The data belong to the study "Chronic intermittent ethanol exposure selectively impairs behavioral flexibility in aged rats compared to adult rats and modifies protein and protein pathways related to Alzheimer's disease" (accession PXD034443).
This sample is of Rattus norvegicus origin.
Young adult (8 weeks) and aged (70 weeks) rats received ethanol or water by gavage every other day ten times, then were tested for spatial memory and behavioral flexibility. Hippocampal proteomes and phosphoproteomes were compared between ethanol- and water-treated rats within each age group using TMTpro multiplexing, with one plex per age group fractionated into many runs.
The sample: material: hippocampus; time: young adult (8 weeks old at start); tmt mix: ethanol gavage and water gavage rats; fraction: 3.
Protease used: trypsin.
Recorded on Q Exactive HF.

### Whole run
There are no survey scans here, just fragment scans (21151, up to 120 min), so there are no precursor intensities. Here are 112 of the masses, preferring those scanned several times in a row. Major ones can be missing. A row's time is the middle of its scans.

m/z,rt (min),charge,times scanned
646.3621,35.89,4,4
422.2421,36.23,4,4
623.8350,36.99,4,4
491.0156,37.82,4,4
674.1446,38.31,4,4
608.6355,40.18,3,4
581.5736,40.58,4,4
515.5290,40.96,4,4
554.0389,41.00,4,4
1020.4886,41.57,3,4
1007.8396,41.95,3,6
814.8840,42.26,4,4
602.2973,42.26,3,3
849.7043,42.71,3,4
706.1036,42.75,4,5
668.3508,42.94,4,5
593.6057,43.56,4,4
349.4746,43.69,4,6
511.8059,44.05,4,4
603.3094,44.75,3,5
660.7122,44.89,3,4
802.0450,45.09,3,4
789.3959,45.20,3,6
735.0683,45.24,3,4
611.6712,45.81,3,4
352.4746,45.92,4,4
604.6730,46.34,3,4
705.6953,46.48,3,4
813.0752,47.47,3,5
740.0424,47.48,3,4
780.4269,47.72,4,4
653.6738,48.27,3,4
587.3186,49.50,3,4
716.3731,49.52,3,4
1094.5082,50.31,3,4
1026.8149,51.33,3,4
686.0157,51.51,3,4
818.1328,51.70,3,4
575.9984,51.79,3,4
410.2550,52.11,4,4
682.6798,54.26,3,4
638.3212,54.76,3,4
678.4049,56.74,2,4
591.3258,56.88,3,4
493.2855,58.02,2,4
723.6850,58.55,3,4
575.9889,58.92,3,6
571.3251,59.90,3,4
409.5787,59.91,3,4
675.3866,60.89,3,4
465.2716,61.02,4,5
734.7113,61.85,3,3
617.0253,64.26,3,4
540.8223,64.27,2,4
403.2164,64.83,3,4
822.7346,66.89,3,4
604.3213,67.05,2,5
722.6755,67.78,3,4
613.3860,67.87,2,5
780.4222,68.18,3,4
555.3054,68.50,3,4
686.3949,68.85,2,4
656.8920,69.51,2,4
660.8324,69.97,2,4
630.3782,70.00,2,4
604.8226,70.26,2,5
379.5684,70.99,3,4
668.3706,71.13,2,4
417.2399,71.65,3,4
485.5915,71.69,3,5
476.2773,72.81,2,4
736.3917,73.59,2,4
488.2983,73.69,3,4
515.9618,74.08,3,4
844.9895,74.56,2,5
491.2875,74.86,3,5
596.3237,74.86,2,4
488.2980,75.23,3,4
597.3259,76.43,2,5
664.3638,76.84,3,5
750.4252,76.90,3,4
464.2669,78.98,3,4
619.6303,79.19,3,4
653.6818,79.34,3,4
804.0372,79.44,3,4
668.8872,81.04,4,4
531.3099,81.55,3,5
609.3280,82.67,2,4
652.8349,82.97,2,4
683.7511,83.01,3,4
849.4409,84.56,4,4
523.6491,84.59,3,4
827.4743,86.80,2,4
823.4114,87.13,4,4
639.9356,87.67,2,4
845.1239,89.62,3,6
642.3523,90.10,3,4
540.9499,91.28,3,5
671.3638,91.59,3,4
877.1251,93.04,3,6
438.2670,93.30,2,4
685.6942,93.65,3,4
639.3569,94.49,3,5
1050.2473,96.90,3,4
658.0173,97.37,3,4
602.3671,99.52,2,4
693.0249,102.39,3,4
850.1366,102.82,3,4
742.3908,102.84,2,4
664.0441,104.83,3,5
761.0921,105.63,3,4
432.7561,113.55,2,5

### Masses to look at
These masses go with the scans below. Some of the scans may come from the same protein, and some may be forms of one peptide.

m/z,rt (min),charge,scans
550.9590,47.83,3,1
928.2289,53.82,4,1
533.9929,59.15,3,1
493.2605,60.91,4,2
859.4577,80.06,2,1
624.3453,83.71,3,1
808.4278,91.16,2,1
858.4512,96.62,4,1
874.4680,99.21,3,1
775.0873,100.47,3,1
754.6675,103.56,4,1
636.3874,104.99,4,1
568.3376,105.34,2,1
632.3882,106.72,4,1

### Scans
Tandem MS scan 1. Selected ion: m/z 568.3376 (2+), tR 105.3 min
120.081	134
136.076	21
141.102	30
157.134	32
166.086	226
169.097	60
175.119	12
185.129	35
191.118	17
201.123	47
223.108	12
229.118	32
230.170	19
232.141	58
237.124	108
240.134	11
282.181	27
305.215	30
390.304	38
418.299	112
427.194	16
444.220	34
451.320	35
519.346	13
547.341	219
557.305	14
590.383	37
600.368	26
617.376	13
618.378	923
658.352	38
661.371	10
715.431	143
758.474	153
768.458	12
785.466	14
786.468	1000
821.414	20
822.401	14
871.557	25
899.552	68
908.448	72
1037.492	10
Likeliest peptide: [TMTpro]-IEAPALAF
Confidence in the match: 99%
Peak assignments:
mz,ion
166.09,y1+
237.12,y2+
418.30,b1+
547.34,b2+
618.38,b3+
715.43,b4+
786.47,b5+
899.55,b6+
600.37,b3-H2O+
768.46,b5-H2O+
390.30,a1+
519.35,a2+
590.38,a3+
758.47,a5+
871.56,a6+
141.10,int(AP-CO)
157.13,int(AL-CO)
169.10,int(AP)
185.13,int(AL)
240.13,int(APA)
282.18,int(PAL)
120.08,Imm-F
305.22,whole tag

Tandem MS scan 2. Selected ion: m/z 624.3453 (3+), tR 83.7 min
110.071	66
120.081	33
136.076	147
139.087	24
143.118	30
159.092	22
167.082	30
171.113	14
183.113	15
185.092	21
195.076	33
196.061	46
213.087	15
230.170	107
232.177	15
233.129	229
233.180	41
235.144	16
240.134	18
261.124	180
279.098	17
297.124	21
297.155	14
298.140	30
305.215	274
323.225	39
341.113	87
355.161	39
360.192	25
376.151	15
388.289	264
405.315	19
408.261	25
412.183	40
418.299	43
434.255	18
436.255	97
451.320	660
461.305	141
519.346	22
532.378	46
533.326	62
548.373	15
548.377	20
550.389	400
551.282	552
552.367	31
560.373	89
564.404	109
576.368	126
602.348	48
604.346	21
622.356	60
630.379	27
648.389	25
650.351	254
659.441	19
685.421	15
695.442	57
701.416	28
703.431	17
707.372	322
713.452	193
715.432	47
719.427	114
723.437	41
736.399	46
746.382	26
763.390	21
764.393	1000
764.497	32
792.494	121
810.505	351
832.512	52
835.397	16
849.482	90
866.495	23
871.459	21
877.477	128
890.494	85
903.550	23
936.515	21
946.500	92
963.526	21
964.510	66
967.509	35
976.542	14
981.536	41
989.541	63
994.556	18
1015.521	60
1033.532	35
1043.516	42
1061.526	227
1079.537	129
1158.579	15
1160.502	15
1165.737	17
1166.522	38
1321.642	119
Likeliest peptide: [TMTpro]-MDVGGLSD[Dehydrated]PYVK[TMTpro]
Confidence in the match: 85%
Other candidates: [TMTpro]-MDVGGLS[Dehydrated]DPYVK[TMTpro], 5%
Same sequence; the site is what is uncertain.
Peak assignments (first sequence):
mz,ion
451.32,y1+
550.39,y2+
713.45,y3+
810.51,y4+
994.56,y6+
436.26,b1+
551.28,b2+
650.35,b3+
707.37,b4+
764.39,b5+
877.48,b6+
964.51,b7+
1061.53,b8+
1158.58,b9+
1321.64,b10+
532.38,y2-H2O+
695.44,y3-H2O+
792.49,y4-H2O+
890.49,y5-NH3+
976.54,y6-H2O+
746.38,b5-H2O+
946.50,b7-H2O+
1043.52,b8-H2O+
408.26,a1+
622.36,a3+
736.40,a5+
849.48,a6+
936.52,a7+
1033.53,a8+
143.12,int(GL-CO)
167.08,int(D[Dehydrated]P-CO)
171.11,int(GL)
195.08,int(D[Dehydrated]P)
233.13,int(PY-CO)
261.12,int(PY)
298.14,int(LSD[Dehydrated])
355.16,int(GLSD[Dehydrated])
360.19,int(PYV)
136.08,Imm-Y
305.22,whole tag

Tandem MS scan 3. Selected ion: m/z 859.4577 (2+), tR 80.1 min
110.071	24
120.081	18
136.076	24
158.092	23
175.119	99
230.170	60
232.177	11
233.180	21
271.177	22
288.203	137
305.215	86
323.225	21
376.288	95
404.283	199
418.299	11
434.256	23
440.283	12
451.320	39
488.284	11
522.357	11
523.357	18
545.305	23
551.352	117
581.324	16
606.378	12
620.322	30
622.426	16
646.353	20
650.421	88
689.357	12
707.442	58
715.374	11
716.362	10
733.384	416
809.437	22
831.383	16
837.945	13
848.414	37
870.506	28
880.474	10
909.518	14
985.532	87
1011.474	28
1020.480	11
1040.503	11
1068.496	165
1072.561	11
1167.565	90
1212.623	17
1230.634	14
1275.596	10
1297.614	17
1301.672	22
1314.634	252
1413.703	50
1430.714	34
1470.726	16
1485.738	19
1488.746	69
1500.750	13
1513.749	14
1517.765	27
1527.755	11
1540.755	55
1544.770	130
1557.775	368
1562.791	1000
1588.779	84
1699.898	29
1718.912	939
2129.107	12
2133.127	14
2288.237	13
Likeliest peptide: [TMTpro]-VFVGYN[Deamidated]STGAELR
Confidence in the match: 99%
Peak assignments:
mz,ion
175.12,y1+
288.20,y2+
488.28,y4+
545.31,y5+
646.35,y6+
733.38,y7+
848.41,y8+
1011.47,y9+
1068.50,y10+
1167.57,y11+
1314.63,y12+
404.28,b1+
551.35,b2+
650.42,b3+
707.44,b4+
870.51,b5+
985.53,b6+
1072.56,b7+
1230.63,b9+
1301.67,b10+
1430.71,b11+
158.09,y1-NH3+
271.18,y2-NH3+
715.37,y7-H2O+
716.36,y7-NH3+
831.38,y8-NH3+
1297.61,y12-NH3+
1212.62,b9-H2O+
376.29,a1+
523.36,a2+
622.43,a3+
120.08,Imm-F
136.08,Imm-Y
305.22,whole tag

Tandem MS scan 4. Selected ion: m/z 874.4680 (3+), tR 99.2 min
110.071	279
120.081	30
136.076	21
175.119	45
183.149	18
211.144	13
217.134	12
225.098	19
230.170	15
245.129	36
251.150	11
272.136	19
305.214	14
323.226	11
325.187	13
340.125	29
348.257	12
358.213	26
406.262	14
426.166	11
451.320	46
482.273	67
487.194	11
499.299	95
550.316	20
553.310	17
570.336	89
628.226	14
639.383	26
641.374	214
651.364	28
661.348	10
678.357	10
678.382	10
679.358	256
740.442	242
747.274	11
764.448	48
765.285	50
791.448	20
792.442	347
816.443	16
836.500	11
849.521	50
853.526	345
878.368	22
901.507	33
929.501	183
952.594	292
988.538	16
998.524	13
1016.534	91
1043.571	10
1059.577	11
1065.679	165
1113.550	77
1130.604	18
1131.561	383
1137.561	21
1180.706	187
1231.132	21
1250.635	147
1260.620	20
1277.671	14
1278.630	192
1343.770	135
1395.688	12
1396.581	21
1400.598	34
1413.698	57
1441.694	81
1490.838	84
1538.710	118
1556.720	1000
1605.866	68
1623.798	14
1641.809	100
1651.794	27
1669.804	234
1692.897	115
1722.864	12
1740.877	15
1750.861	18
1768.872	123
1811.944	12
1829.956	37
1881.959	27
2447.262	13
Likeliest peptide: [TMTpro]-TGSEIHSDFYDIVLVAAPLNR
Confidence in the match: 99%
Peak assignments:
mz,ion
175.12,y1+
499.30,y4+
570.34,y5+
641.37,y6+
740.44,y7+
853.53,y8+
952.59,y9+
1065.68,y10+
1180.71,y11+
1343.77,y12+
1490.84,y13+
1605.87,y14+
1692.90,y15+
1829.96,y16+
406.26,b1+
550.32,b3+
679.36,b4+
792.44,b5+
929.50,b6+
1016.53,b7+
1131.56,b8+
1278.63,b9+
1441.69,b10+
1556.72,b11+
1669.80,b12+
1768.87,b13+
1881.96,b14+
2447.26,b20+
272.14,y2-NH3+
482.27,y4-NH3+
553.31,y5-NH3+
836.50,y8-NH3+
1811.94,y16-H2O+
661.35,b4-H2O+
998.52,b7-H2O+
1113.55,b8-H2O+
1260.62,b9-H2O+
1538.71,b11-H2O+
1651.79,b12-H2O+
1750.86,b13-H2O+
651.36,a4+
764.45,a5+
901.51,a6+
988.54,a7+
1250.64,a9+
1413.70,a10+
1641.81,a12+
1740.88,a13+
183.15,int(PL-CO)
211.14,int(PL)
225.10,int(HS)
251.15,int(IH)
325.19,int(PLN)
340.13,int(HSD)
426.17,int(DFY)
487.19,int(HSDF)
110.07,Imm-H
120.08,Imm-F
136.08,Imm-Y
305.21,whole tag

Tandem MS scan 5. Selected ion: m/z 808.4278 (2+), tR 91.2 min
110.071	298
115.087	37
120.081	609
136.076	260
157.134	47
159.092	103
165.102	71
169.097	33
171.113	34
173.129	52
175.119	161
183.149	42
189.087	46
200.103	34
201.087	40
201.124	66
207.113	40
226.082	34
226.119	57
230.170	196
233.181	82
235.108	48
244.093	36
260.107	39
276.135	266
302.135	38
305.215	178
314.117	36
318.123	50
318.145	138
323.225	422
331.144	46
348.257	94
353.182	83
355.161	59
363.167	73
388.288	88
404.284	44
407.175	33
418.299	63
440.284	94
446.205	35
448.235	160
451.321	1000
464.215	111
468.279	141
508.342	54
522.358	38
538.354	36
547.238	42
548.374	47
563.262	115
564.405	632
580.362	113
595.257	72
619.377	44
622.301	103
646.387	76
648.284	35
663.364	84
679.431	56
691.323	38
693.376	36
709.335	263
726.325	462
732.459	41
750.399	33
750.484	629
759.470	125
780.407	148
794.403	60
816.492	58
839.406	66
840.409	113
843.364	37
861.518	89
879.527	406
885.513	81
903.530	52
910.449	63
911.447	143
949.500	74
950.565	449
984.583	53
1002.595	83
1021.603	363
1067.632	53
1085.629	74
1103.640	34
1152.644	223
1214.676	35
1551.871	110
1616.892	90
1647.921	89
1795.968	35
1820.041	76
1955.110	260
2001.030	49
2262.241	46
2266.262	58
Likeliest peptide: TSFQMAAEWLK[TMTpro]
Confidence in the match: 99%
Peak assignments:
mz,ion
451.32,y1+
564.41,y2+
750.48,y3+
879.53,y4+
950.57,y5+
1021.60,y6+
1152.64,y7+
189.09,b2+
464.22,b4+
595.26,b5+
861.52,y4-H2O+
318.15,b3-H2O+
446.21,b4-H2O+
648.28,b6-H2O+
331.14,int(QMA)
363.17,int(SFQ)
407.18,int(FQM)
120.08,Imm-F
159.09,Imm-W
305.22,whole tag

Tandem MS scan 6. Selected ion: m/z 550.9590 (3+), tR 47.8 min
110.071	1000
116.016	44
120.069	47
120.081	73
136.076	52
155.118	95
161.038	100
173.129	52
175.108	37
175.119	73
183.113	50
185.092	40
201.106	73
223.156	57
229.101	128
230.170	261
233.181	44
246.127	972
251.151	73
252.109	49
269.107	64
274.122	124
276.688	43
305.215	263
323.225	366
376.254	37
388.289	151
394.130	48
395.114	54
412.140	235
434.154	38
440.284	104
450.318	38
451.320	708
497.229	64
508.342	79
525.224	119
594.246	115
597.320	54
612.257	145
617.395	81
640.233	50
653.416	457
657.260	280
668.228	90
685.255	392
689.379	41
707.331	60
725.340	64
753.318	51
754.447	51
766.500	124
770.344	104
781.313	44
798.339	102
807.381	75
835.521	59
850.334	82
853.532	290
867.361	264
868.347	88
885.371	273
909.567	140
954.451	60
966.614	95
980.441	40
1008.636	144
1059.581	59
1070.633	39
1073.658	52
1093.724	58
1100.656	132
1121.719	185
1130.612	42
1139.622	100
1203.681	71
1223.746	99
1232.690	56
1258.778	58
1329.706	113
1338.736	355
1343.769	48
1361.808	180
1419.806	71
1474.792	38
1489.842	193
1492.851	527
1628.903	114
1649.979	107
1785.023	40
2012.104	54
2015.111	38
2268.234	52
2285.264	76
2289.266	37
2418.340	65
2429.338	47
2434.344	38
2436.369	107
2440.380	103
Likeliest peptide: C[Carbamidomethyl]IC[Carbamidomethyl]NHLSLTTK[TMTpro]
Confidence in the match: 99%
Peak assignments:
mz,ion
451.32,y1+
276.69,y2++
653.42,y3+
766.50,y4+
853.53,y5+
966.61,y6+
689.38,y9++
274.12,b2+
434.15,b3+
685.26,b5+
798.34,b6+
885.37,b7+
835.52,y5-H2O+
668.23,b5-NH3+
781.31,b6-NH3+
867.36,b7-H2O+
868.35,b7-NH3+
980.44,b8-H2O+
246.13,a2+
657.26,a5+
770.34,a6+
412.14,int(C[Carbamidomethyl]NH)
525.22,int(IC[Carbamidomethyl]NH)
110.07,Imm-H
305.22,whole tag

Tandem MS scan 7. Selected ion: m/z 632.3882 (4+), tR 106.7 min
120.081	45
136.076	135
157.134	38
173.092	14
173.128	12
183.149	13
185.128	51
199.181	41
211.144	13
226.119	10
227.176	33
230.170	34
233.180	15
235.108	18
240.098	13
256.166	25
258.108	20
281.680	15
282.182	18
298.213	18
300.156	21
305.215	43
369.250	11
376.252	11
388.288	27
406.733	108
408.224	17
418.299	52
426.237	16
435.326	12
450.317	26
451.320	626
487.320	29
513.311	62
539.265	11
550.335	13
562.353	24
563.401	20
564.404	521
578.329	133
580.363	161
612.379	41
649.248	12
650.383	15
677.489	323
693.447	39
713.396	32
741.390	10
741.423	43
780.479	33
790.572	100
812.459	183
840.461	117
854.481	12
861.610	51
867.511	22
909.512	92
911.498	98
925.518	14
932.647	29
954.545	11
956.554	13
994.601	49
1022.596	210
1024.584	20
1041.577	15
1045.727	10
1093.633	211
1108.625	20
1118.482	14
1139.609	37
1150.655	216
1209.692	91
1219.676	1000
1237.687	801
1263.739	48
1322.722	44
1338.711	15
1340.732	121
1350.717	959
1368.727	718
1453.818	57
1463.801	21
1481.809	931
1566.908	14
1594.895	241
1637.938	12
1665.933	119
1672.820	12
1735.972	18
Likeliest peptide: [TMTpro]-AHVEAPIAGSMILAAILLK[TMTpro]
Confidence in the match: 99%
Peak assignments:
mz,ion
451.32,y1+
564.40,y2+
677.49,y3+
790.57,y4+
861.61,y5+
932.65,y6+
1045.73,y7+
376.25,b1+
513.31,b2+
612.38,b3+
741.42,b4+
812.46,b5+
406.73,b5++
909.51,b6+
1022.60,b7+
1093.63,b8+
1150.66,b9+
1237.69,b10+
1368.73,b11+
1481.81,b12+
1594.90,b13+
1665.93,b14+
1219.68,b10-H2O+
1350.72,b11-H2O+
1463.80,b12-H2O+
994.60,a7+
1209.69,a10+
1340.73,a11+
1453.82,a12+
1566.91,a13+
1637.94,a14+
157.13,int(IA-CO)
183.15,int(PI-CO)
185.13,int(IA)
199.18,int(IL-CO)
211.14,int(PI)
227.18,int(IL)
256.17,int(LAA)
282.18,int(API)
298.21,int(ILA)
300.16,int(VEA)
369.25,int(ILAA)
426.24,int(PIAGS)
305.22,whole tag

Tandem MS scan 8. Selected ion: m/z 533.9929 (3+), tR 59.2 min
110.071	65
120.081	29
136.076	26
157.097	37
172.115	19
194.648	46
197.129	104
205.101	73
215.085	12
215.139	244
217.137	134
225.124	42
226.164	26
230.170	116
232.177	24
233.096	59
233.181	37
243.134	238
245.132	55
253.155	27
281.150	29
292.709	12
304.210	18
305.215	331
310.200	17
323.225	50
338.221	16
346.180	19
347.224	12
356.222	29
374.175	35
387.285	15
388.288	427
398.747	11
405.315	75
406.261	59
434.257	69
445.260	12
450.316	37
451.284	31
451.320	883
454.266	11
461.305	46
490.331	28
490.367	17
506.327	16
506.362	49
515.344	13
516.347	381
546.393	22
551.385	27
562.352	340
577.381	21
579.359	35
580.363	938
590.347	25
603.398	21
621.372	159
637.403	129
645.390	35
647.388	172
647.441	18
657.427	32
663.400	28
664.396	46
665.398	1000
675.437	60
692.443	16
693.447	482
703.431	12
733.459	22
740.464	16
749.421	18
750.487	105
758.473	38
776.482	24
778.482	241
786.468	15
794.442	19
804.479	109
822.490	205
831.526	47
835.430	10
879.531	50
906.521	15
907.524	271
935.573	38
Likeliest peptide: K[TMTpro]TMLELEK[TMTpro]
Confidence in the match: 75%
Peak assignments:
mz,ion
451.32,y1+
226.16,y1++
580.36,y2+
693.45,y3+
347.22,y3++
822.49,y4+
935.57,y5+
665.40,b3+
778.48,b4+
907.52,b5+
454.27,b5++
562.35,y2-H2O+
675.44,y3-H2O+
338.22,y3-H2O++
804.48,y4-H2O+
516.35,b2-H2O+
647.39,b3-H2O+
445.26,b5-H2O++
405.32,a1+
506.36,a2+
637.40,a3+
750.49,a4+
879.53,a5+
205.10,int(TM-CO)
215.09,int(TM-H2O)
215.14,int(LE-CO)
217.14,int(ML-CO)
225.12,int(LE-H2O)
233.10,int(TM)
243.13,int(LE)
245.13,int(ML)
346.18,int(TML)
374.18,int(MLE)
305.22,whole tag

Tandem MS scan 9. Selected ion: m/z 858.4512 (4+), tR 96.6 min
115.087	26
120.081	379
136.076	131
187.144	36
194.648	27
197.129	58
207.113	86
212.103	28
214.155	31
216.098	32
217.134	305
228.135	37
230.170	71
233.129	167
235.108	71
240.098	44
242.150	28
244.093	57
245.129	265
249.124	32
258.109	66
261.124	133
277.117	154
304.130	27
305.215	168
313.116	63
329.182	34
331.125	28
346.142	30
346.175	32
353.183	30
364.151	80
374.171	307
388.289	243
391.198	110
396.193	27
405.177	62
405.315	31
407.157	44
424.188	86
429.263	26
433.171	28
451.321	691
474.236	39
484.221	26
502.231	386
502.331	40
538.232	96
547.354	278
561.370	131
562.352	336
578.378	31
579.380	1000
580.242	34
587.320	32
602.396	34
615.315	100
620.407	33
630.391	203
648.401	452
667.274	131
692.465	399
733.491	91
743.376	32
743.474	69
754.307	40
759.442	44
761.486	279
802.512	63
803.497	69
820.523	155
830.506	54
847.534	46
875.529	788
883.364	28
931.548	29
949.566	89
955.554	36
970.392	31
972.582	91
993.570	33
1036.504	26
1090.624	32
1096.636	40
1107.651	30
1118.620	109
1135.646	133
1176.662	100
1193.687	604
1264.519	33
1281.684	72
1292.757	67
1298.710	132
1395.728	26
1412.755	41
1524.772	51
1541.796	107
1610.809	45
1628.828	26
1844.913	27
Likeliest peptide: K[TMTpro]NTLNPYYNESFSFEVPFEQIQK[TMTpro]
Confidence in the match: 90%
Other candidates: [TMTpro]-KNTLNPYYNESFSFEVPFEQIQK[TMTpro], 5%
Same sequence; the site is what is uncertain.
Peak assignments (first sequence):
mz,ion
451.32,y1+
579.38,y2+
692.47,y3+
820.52,y4+
949.57,y5+
1096.64,y6+
1193.69,y7+
1292.76,y8+
547.35,b2+
648.40,b3+
761.49,b4+
875.53,b5+
972.58,b6+
1135.65,b7+
1298.71,b8+
1412.76,b9+
1541.80,b10+
1628.83,b11+
561.37,y2-H2O+
562.35,y2-NH3+
802.51,y4-H2O+
803.50,y4-NH3+
931.55,y5-H2O+
1176.66,y7-NH3+
630.39,b3-H2O+
743.47,b4-H2O+
429.26,b5-H2O++
955.55,b6-NH3+
1118.62,b7-NH3+
1281.68,b8-NH3+
1395.73,b9-NH3+
1524.77,b10-NH3+
1610.81,b11-H2O+
1844.91,b13-H2O+
405.32,a1+
620.41,a3+
733.49,a4+
847.53,a5+
1107.65,a7+
197.13,int(VP)
207.11,int(SF-CO)
212.10,int(NP)
214.16,int(QI-CO)
216.10,int(NT)
217.13,int(PF-CO)
228.14,int(LN)
233.13,int(PY-CO)
235.11,int(SF)
240.10,int(EQ-H2O)
242.15,int(QI)
244.09,int(NE)
245.13,int(PF)
249.12,int(FE-CO)
258.11,int(EQ)
261.12,int(PY)
277.12,int(FE)
313.12,int(NES-H2O)
329.18,int(NTL)
331.13,int(NES)
346.14,int(ESF-H2O)
364.15,int(ESF)
374.17,int(PFE)
405.18,int(FEQ)
407.16,int(YNE)
424.19,int(PYY)
502.23,int(PFEQ)
538.23,int(NPYY)
615.32,int(PFEQI)
667.27,int(PYYNE)
743.38,int(PFEQIQ)
754.31,int(PYYNES)
120.08,Imm-F
136.08,Imm-Y
305.22,whole tag

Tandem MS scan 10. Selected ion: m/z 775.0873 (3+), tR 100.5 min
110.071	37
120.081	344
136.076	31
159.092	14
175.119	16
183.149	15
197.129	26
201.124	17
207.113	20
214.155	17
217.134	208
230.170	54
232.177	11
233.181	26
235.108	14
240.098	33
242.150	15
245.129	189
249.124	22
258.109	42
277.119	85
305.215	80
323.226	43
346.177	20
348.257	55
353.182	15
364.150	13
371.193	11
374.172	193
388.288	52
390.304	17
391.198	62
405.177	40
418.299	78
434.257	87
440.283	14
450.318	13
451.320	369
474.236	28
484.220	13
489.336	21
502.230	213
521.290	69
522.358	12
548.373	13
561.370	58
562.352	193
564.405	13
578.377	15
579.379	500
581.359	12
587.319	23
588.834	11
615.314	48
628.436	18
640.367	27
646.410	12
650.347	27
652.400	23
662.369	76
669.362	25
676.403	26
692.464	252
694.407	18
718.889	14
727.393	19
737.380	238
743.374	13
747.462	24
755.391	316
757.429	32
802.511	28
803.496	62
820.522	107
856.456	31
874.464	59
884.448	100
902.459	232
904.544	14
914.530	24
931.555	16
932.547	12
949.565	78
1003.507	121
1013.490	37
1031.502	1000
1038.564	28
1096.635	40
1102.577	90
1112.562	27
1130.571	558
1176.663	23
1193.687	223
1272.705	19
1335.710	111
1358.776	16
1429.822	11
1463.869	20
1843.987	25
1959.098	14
Against scan 9, this peptide measures about 1107.54 Da lighter. The peaks in common include that scan's y1+, y2+, y3+, y4+, y5+, y6+ and y7+. Shifted by that mass: scan 9's b10+ to 434.26 (b1+ here), b11+ to 521.29 (b2+ here).
Likeliest peptide: [TMTpro]-ESFSFEVPFEQIQK[TMTpro]
Confidence in the match: 99%
Peak assignments:
mz,ion
451.32,y1+
579.38,y2+
692.46,y3+
820.52,y4+
949.57,y5+
1096.64,y6+
1193.69,y7+
434.26,b1+
521.29,b2+
755.39,b4+
902.46,b5+
1031.50,b6+
1130.57,b7+
561.37,y2-H2O+
562.35,y2-NH3+
802.51,y4-H2O+
803.50,y4-NH3+
931.56,y5-H2O+
932.55,y5-NH3+
1176.66,y7-NH3+
588.83,y7-NH3++
650.35,b3-H2O+
737.38,b4-H2O+
884.45,b5-H2O+
1013.49,b6-H2O+
1112.56,b7-H2O+
640.37,a3+
727.39,a4+
874.46,a5+
1003.51,a6+
1102.58,a7+
197.13,int(VP)
207.11,int(SF-CO)
214.16,int(QI-CO)
217.13,int(PF-CO)
235.11,int(SF)
240.10,int(EQ-H2O)
242.15,int(QI)
245.13,int(PF)
249.12,int(FE-CO)
258.11,int(EQ)
277.12,int(FE)
353.18,int(EQI-H2O)
364.15,int(SFE)
371.19,int(EQI)
374.17,int(PFE)
405.18,int(FEQ)
502.23,int(PFEQ)
615.31,int(PFEQI)
743.37,int(PFEQIQ)
120.08,Imm-F
305.22,whole tag

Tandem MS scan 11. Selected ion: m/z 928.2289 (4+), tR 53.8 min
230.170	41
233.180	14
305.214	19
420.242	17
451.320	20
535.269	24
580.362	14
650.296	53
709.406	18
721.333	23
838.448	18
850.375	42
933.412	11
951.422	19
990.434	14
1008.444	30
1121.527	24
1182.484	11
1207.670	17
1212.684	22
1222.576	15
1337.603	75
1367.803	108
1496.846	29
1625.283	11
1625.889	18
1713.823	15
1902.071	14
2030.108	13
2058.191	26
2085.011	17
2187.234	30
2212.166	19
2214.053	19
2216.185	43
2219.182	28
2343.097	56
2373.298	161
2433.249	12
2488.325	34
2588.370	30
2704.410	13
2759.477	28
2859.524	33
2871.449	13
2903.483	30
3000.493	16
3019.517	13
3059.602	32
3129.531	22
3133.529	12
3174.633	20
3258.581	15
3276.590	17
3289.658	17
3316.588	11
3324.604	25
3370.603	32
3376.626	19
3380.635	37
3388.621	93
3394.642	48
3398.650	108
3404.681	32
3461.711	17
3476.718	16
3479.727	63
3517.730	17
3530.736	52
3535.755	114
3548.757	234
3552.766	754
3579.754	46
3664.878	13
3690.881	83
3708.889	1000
Likeliest peptide: [TMTpro]-DDDAETGLTDGEEK[TMTpro]EEPK[TMTpro]EEEK[TMTpro]
Confidence in the match: 99%
Peak assignments:
mz,ion
451.32,y1+
580.36,y2+
709.41,y3+
838.45,y4+
1367.80,y6+
1496.85,y7+
1625.89,y8+
2058.19,y9+
2187.23,y10+
2373.30,y12+
2488.33,y13+
2759.48,y16+
420.24,b1+
535.27,b2+
650.30,b3+
721.33,b4+
850.38,b5+
951.42,b6+
1008.44,b7+
1121.53,b8+
1222.58,b9+
1337.60,b10+
2085.01,b14+
2214.05,b15+
2343.10,b16+
933.41,b6-H2O+
990.43,b7-H2O+
305.21,whole tag

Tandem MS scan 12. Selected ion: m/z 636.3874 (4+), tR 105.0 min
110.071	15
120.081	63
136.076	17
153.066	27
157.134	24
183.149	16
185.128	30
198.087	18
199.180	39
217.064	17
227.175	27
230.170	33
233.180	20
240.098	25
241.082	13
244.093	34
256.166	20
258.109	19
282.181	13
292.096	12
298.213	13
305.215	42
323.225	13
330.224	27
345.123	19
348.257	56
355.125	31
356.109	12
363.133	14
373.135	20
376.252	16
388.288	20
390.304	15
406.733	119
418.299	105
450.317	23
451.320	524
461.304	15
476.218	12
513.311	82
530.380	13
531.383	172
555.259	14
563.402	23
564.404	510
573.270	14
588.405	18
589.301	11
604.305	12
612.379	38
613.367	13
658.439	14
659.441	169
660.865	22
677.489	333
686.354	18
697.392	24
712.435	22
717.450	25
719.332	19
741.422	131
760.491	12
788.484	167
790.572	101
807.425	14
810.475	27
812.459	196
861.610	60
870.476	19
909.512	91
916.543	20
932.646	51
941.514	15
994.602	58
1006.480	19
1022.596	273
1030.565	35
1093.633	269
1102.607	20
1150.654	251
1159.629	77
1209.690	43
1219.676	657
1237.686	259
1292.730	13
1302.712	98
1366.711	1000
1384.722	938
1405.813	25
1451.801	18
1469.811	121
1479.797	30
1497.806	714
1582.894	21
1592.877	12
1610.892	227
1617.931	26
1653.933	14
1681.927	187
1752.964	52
Compared with scan 7, the neutral mass is about 16.00 Da heavier. Recurring here: that scan's b9+, b10+, y1+, y2+, y3+, y4+, y5+ and y6+. Shifted by that mass: scan 7's b11+ to 1384.72, b12+ to 1497.81, b13+ to 1610.89, b14+ to 1681.93.
Likeliest peptide: [TMTpro]-AHVEAPIAGSM[Oxidation]ILAAILLK[TMTpro]
Confidence in the match: 99%
Peak assignments:
mz,ion
451.32,y1+
564.40,y2+
677.49,y3+
790.57,y4+
861.61,y5+
932.65,y6+
376.25,b1+
513.31,b2+
612.38,b3+
741.42,b4+
812.46,b5+
406.73,b5++
909.51,b6+
1022.60,b7+
1093.63,b8+
1150.65,b9+
1237.69,b10+
1384.72,b11+
1497.81,b12+
1610.89,b13+
1681.93,b14+
1752.96,b15+
1219.68,b10-H2O+
1366.71,b11-H2O+
1479.80,b12-H2O+
1592.88,b13-H2O+
1617.93,b14-CH4SO+
348.26,a1+
994.60,a7+
1209.69,a10+
1469.81,a12+
1582.89,a13+
1653.93,a14+
157.13,int(IA-CO)
185.13,int(IA)
199.18,int(IL-CO)
227.18,int(IL)
256.17,int(LAA)
282.18,int(API)
292.10,int(GSM[Oxidation])
298.21,int(ILA)
363.13,int(AGSM[Oxidation])
573.27,int(PIAGSM[Oxidation])
110.07,Imm-H
305.22,whole tag

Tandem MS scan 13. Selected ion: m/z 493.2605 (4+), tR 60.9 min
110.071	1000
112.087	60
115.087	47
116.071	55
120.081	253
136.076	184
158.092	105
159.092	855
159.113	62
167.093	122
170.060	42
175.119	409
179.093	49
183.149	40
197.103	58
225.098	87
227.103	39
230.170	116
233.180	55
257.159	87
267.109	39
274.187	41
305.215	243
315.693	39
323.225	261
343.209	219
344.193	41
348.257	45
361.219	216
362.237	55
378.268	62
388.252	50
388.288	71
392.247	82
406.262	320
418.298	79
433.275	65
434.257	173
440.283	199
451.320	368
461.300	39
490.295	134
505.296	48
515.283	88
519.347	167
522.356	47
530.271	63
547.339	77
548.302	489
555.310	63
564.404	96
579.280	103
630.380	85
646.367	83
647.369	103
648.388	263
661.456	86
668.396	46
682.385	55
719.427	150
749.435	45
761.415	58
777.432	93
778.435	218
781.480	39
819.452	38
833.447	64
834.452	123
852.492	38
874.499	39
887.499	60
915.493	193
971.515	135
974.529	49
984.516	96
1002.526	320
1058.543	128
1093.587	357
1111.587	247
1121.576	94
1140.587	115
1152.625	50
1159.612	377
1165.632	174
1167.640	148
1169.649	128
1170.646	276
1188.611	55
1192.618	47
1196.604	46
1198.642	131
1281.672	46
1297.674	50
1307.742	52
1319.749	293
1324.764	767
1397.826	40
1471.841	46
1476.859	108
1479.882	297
Likeliest peptide: [TMTpro]-TLEEHSHWVWSVR
Confidence in the match: 99%
Peak assignments:
mz,ion
175.12,y1+
274.19,y2+
361.22,y3+
646.37,y5+
406.26,b1+
519.35,b2+
648.39,b3+
777.43,b4+
158.09,y1-NH3+
257.16,y2-NH3+
343.21,y3-H2O+
344.19,y3-NH3+
530.27,y4-NH3+
630.38,b3-H2O+
378.27,a1+
749.44,a4+
110.07,Imm-H
112.09,Imm-R-NH3
159.09,Imm-W
305.22,whole tag

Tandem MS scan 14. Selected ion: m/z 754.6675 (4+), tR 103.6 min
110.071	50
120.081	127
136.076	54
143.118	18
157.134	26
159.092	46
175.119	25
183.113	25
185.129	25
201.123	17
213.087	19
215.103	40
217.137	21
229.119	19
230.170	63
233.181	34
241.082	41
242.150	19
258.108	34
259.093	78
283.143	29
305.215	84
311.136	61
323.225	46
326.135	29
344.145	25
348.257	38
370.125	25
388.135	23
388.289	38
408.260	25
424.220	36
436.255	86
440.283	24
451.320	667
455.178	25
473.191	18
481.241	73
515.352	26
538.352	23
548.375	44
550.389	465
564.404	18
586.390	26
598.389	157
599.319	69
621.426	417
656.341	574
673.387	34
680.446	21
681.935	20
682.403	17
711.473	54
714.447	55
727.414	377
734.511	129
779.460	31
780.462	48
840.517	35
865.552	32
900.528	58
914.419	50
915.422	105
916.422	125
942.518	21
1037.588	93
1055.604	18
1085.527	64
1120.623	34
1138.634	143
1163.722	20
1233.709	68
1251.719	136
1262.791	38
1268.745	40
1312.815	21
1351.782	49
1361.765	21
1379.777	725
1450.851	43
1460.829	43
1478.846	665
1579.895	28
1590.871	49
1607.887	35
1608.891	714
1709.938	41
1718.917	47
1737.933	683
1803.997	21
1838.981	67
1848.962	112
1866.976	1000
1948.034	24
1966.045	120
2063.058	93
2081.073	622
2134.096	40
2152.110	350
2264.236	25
Likeliest peptide: [TMTpro]-PIAQWHTLQVEEEVDAMLAVK[TMTpro]
Confidence in the match: 99%
Peak assignments:
mz,ion
451.32,y1+
550.39,y2+
621.43,y3+
734.51,y4+
865.55,y5+
515.35,b2+
586.39,b3+
714.45,b4+
900.53,b5+
1037.59,b6+
1138.63,b7+
1251.72,b8+
1379.78,b9+
1478.85,b10+
1607.89,b11+
1120.62,b7-H2O+
1233.71,b8-H2O+
1361.77,b9-H2O+
1460.83,b10-H2O+
1590.87,b11-NH3+
1718.92,b12-H2O+
1848.96,b13-NH3+
2063.06,b15-NH3+
2134.10,b16-NH3+
1351.78,a9+
1450.85,a10+
1579.90,a11+
326.14,int(EVD-H2O)
344.15,int(EVD)
370.13,int(EEE-H2O)
388.14,int(EEE)
473.19,int(EEVD)
110.07,Imm-H
159.09,Imm-W
305.22,whole tag

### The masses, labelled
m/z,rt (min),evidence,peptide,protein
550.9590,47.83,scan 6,C[Carbamidomethyl]IC[Carbamidomethyl]NHLSLTTK[TMTpro],Scrn1
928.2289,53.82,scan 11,[TMTpro]-DDDAETGLTDGEEK[TMTpro]EEPK[TMTpro]EEEK[TMTpro],Syt1
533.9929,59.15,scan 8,K[TMTpro]TMLELEK[TMTpro] (uncertain),"Scrn1, if the peptide is right"
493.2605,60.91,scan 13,[TMTpro]-TLEEHSHWVWSVR,Eipr1
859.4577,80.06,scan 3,[TMTpro]-VFVGYN[Deamidated]STGAELR,Syt1
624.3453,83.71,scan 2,[TMTpro]-MDVGGLSD[Dehydrated]PYVK[TMTpro] (site uncertain),Syt1 (or a close relative)
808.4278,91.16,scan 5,TSFQMAAEWLK[TMTpro],Xpo5
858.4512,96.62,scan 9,K[TMTpro]NTLNPYYNESFSFEVPFEQIQK[TMTpro] (site uncertain),Syt1
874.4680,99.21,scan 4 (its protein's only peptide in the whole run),[TMTpro]-TGSEIHSDFYDIVLVAAPLNR,Pcyox1 (rests on one peptide)
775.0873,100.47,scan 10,[TMTpro]-ESFSFEVPFEQIQK[TMTpro],Syt1
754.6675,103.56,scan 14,[TMTpro]-PIAQWHTLQVEEEVDAMLAVK[TMTpro],Syt1
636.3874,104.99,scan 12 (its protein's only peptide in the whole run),[TMTpro]-AHVEAPIAGSM[Oxidation]ILAAILLK[TMTpro],Mt-nd4 (rests on one peptide)
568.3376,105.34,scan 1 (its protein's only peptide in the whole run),[TMTpro]-IEAPALAF,Lrrc8a (rests on one peptide)
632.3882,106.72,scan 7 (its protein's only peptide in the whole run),[TMTpro]-AHVEAPIAGSMILAAILLK[TMTpro],Mt-nd4 (rests on one peptide)

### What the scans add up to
- Scans 2, 3, 9, 10, 11 and 14: 6 peptides of Synaptotagmin-1 (Syt1, P21707). These scans cover residues 120-141, 302-313, 332-354, 376-388 and 400-420 of its 421 residues. 1 of the peptides could also come from a close relative.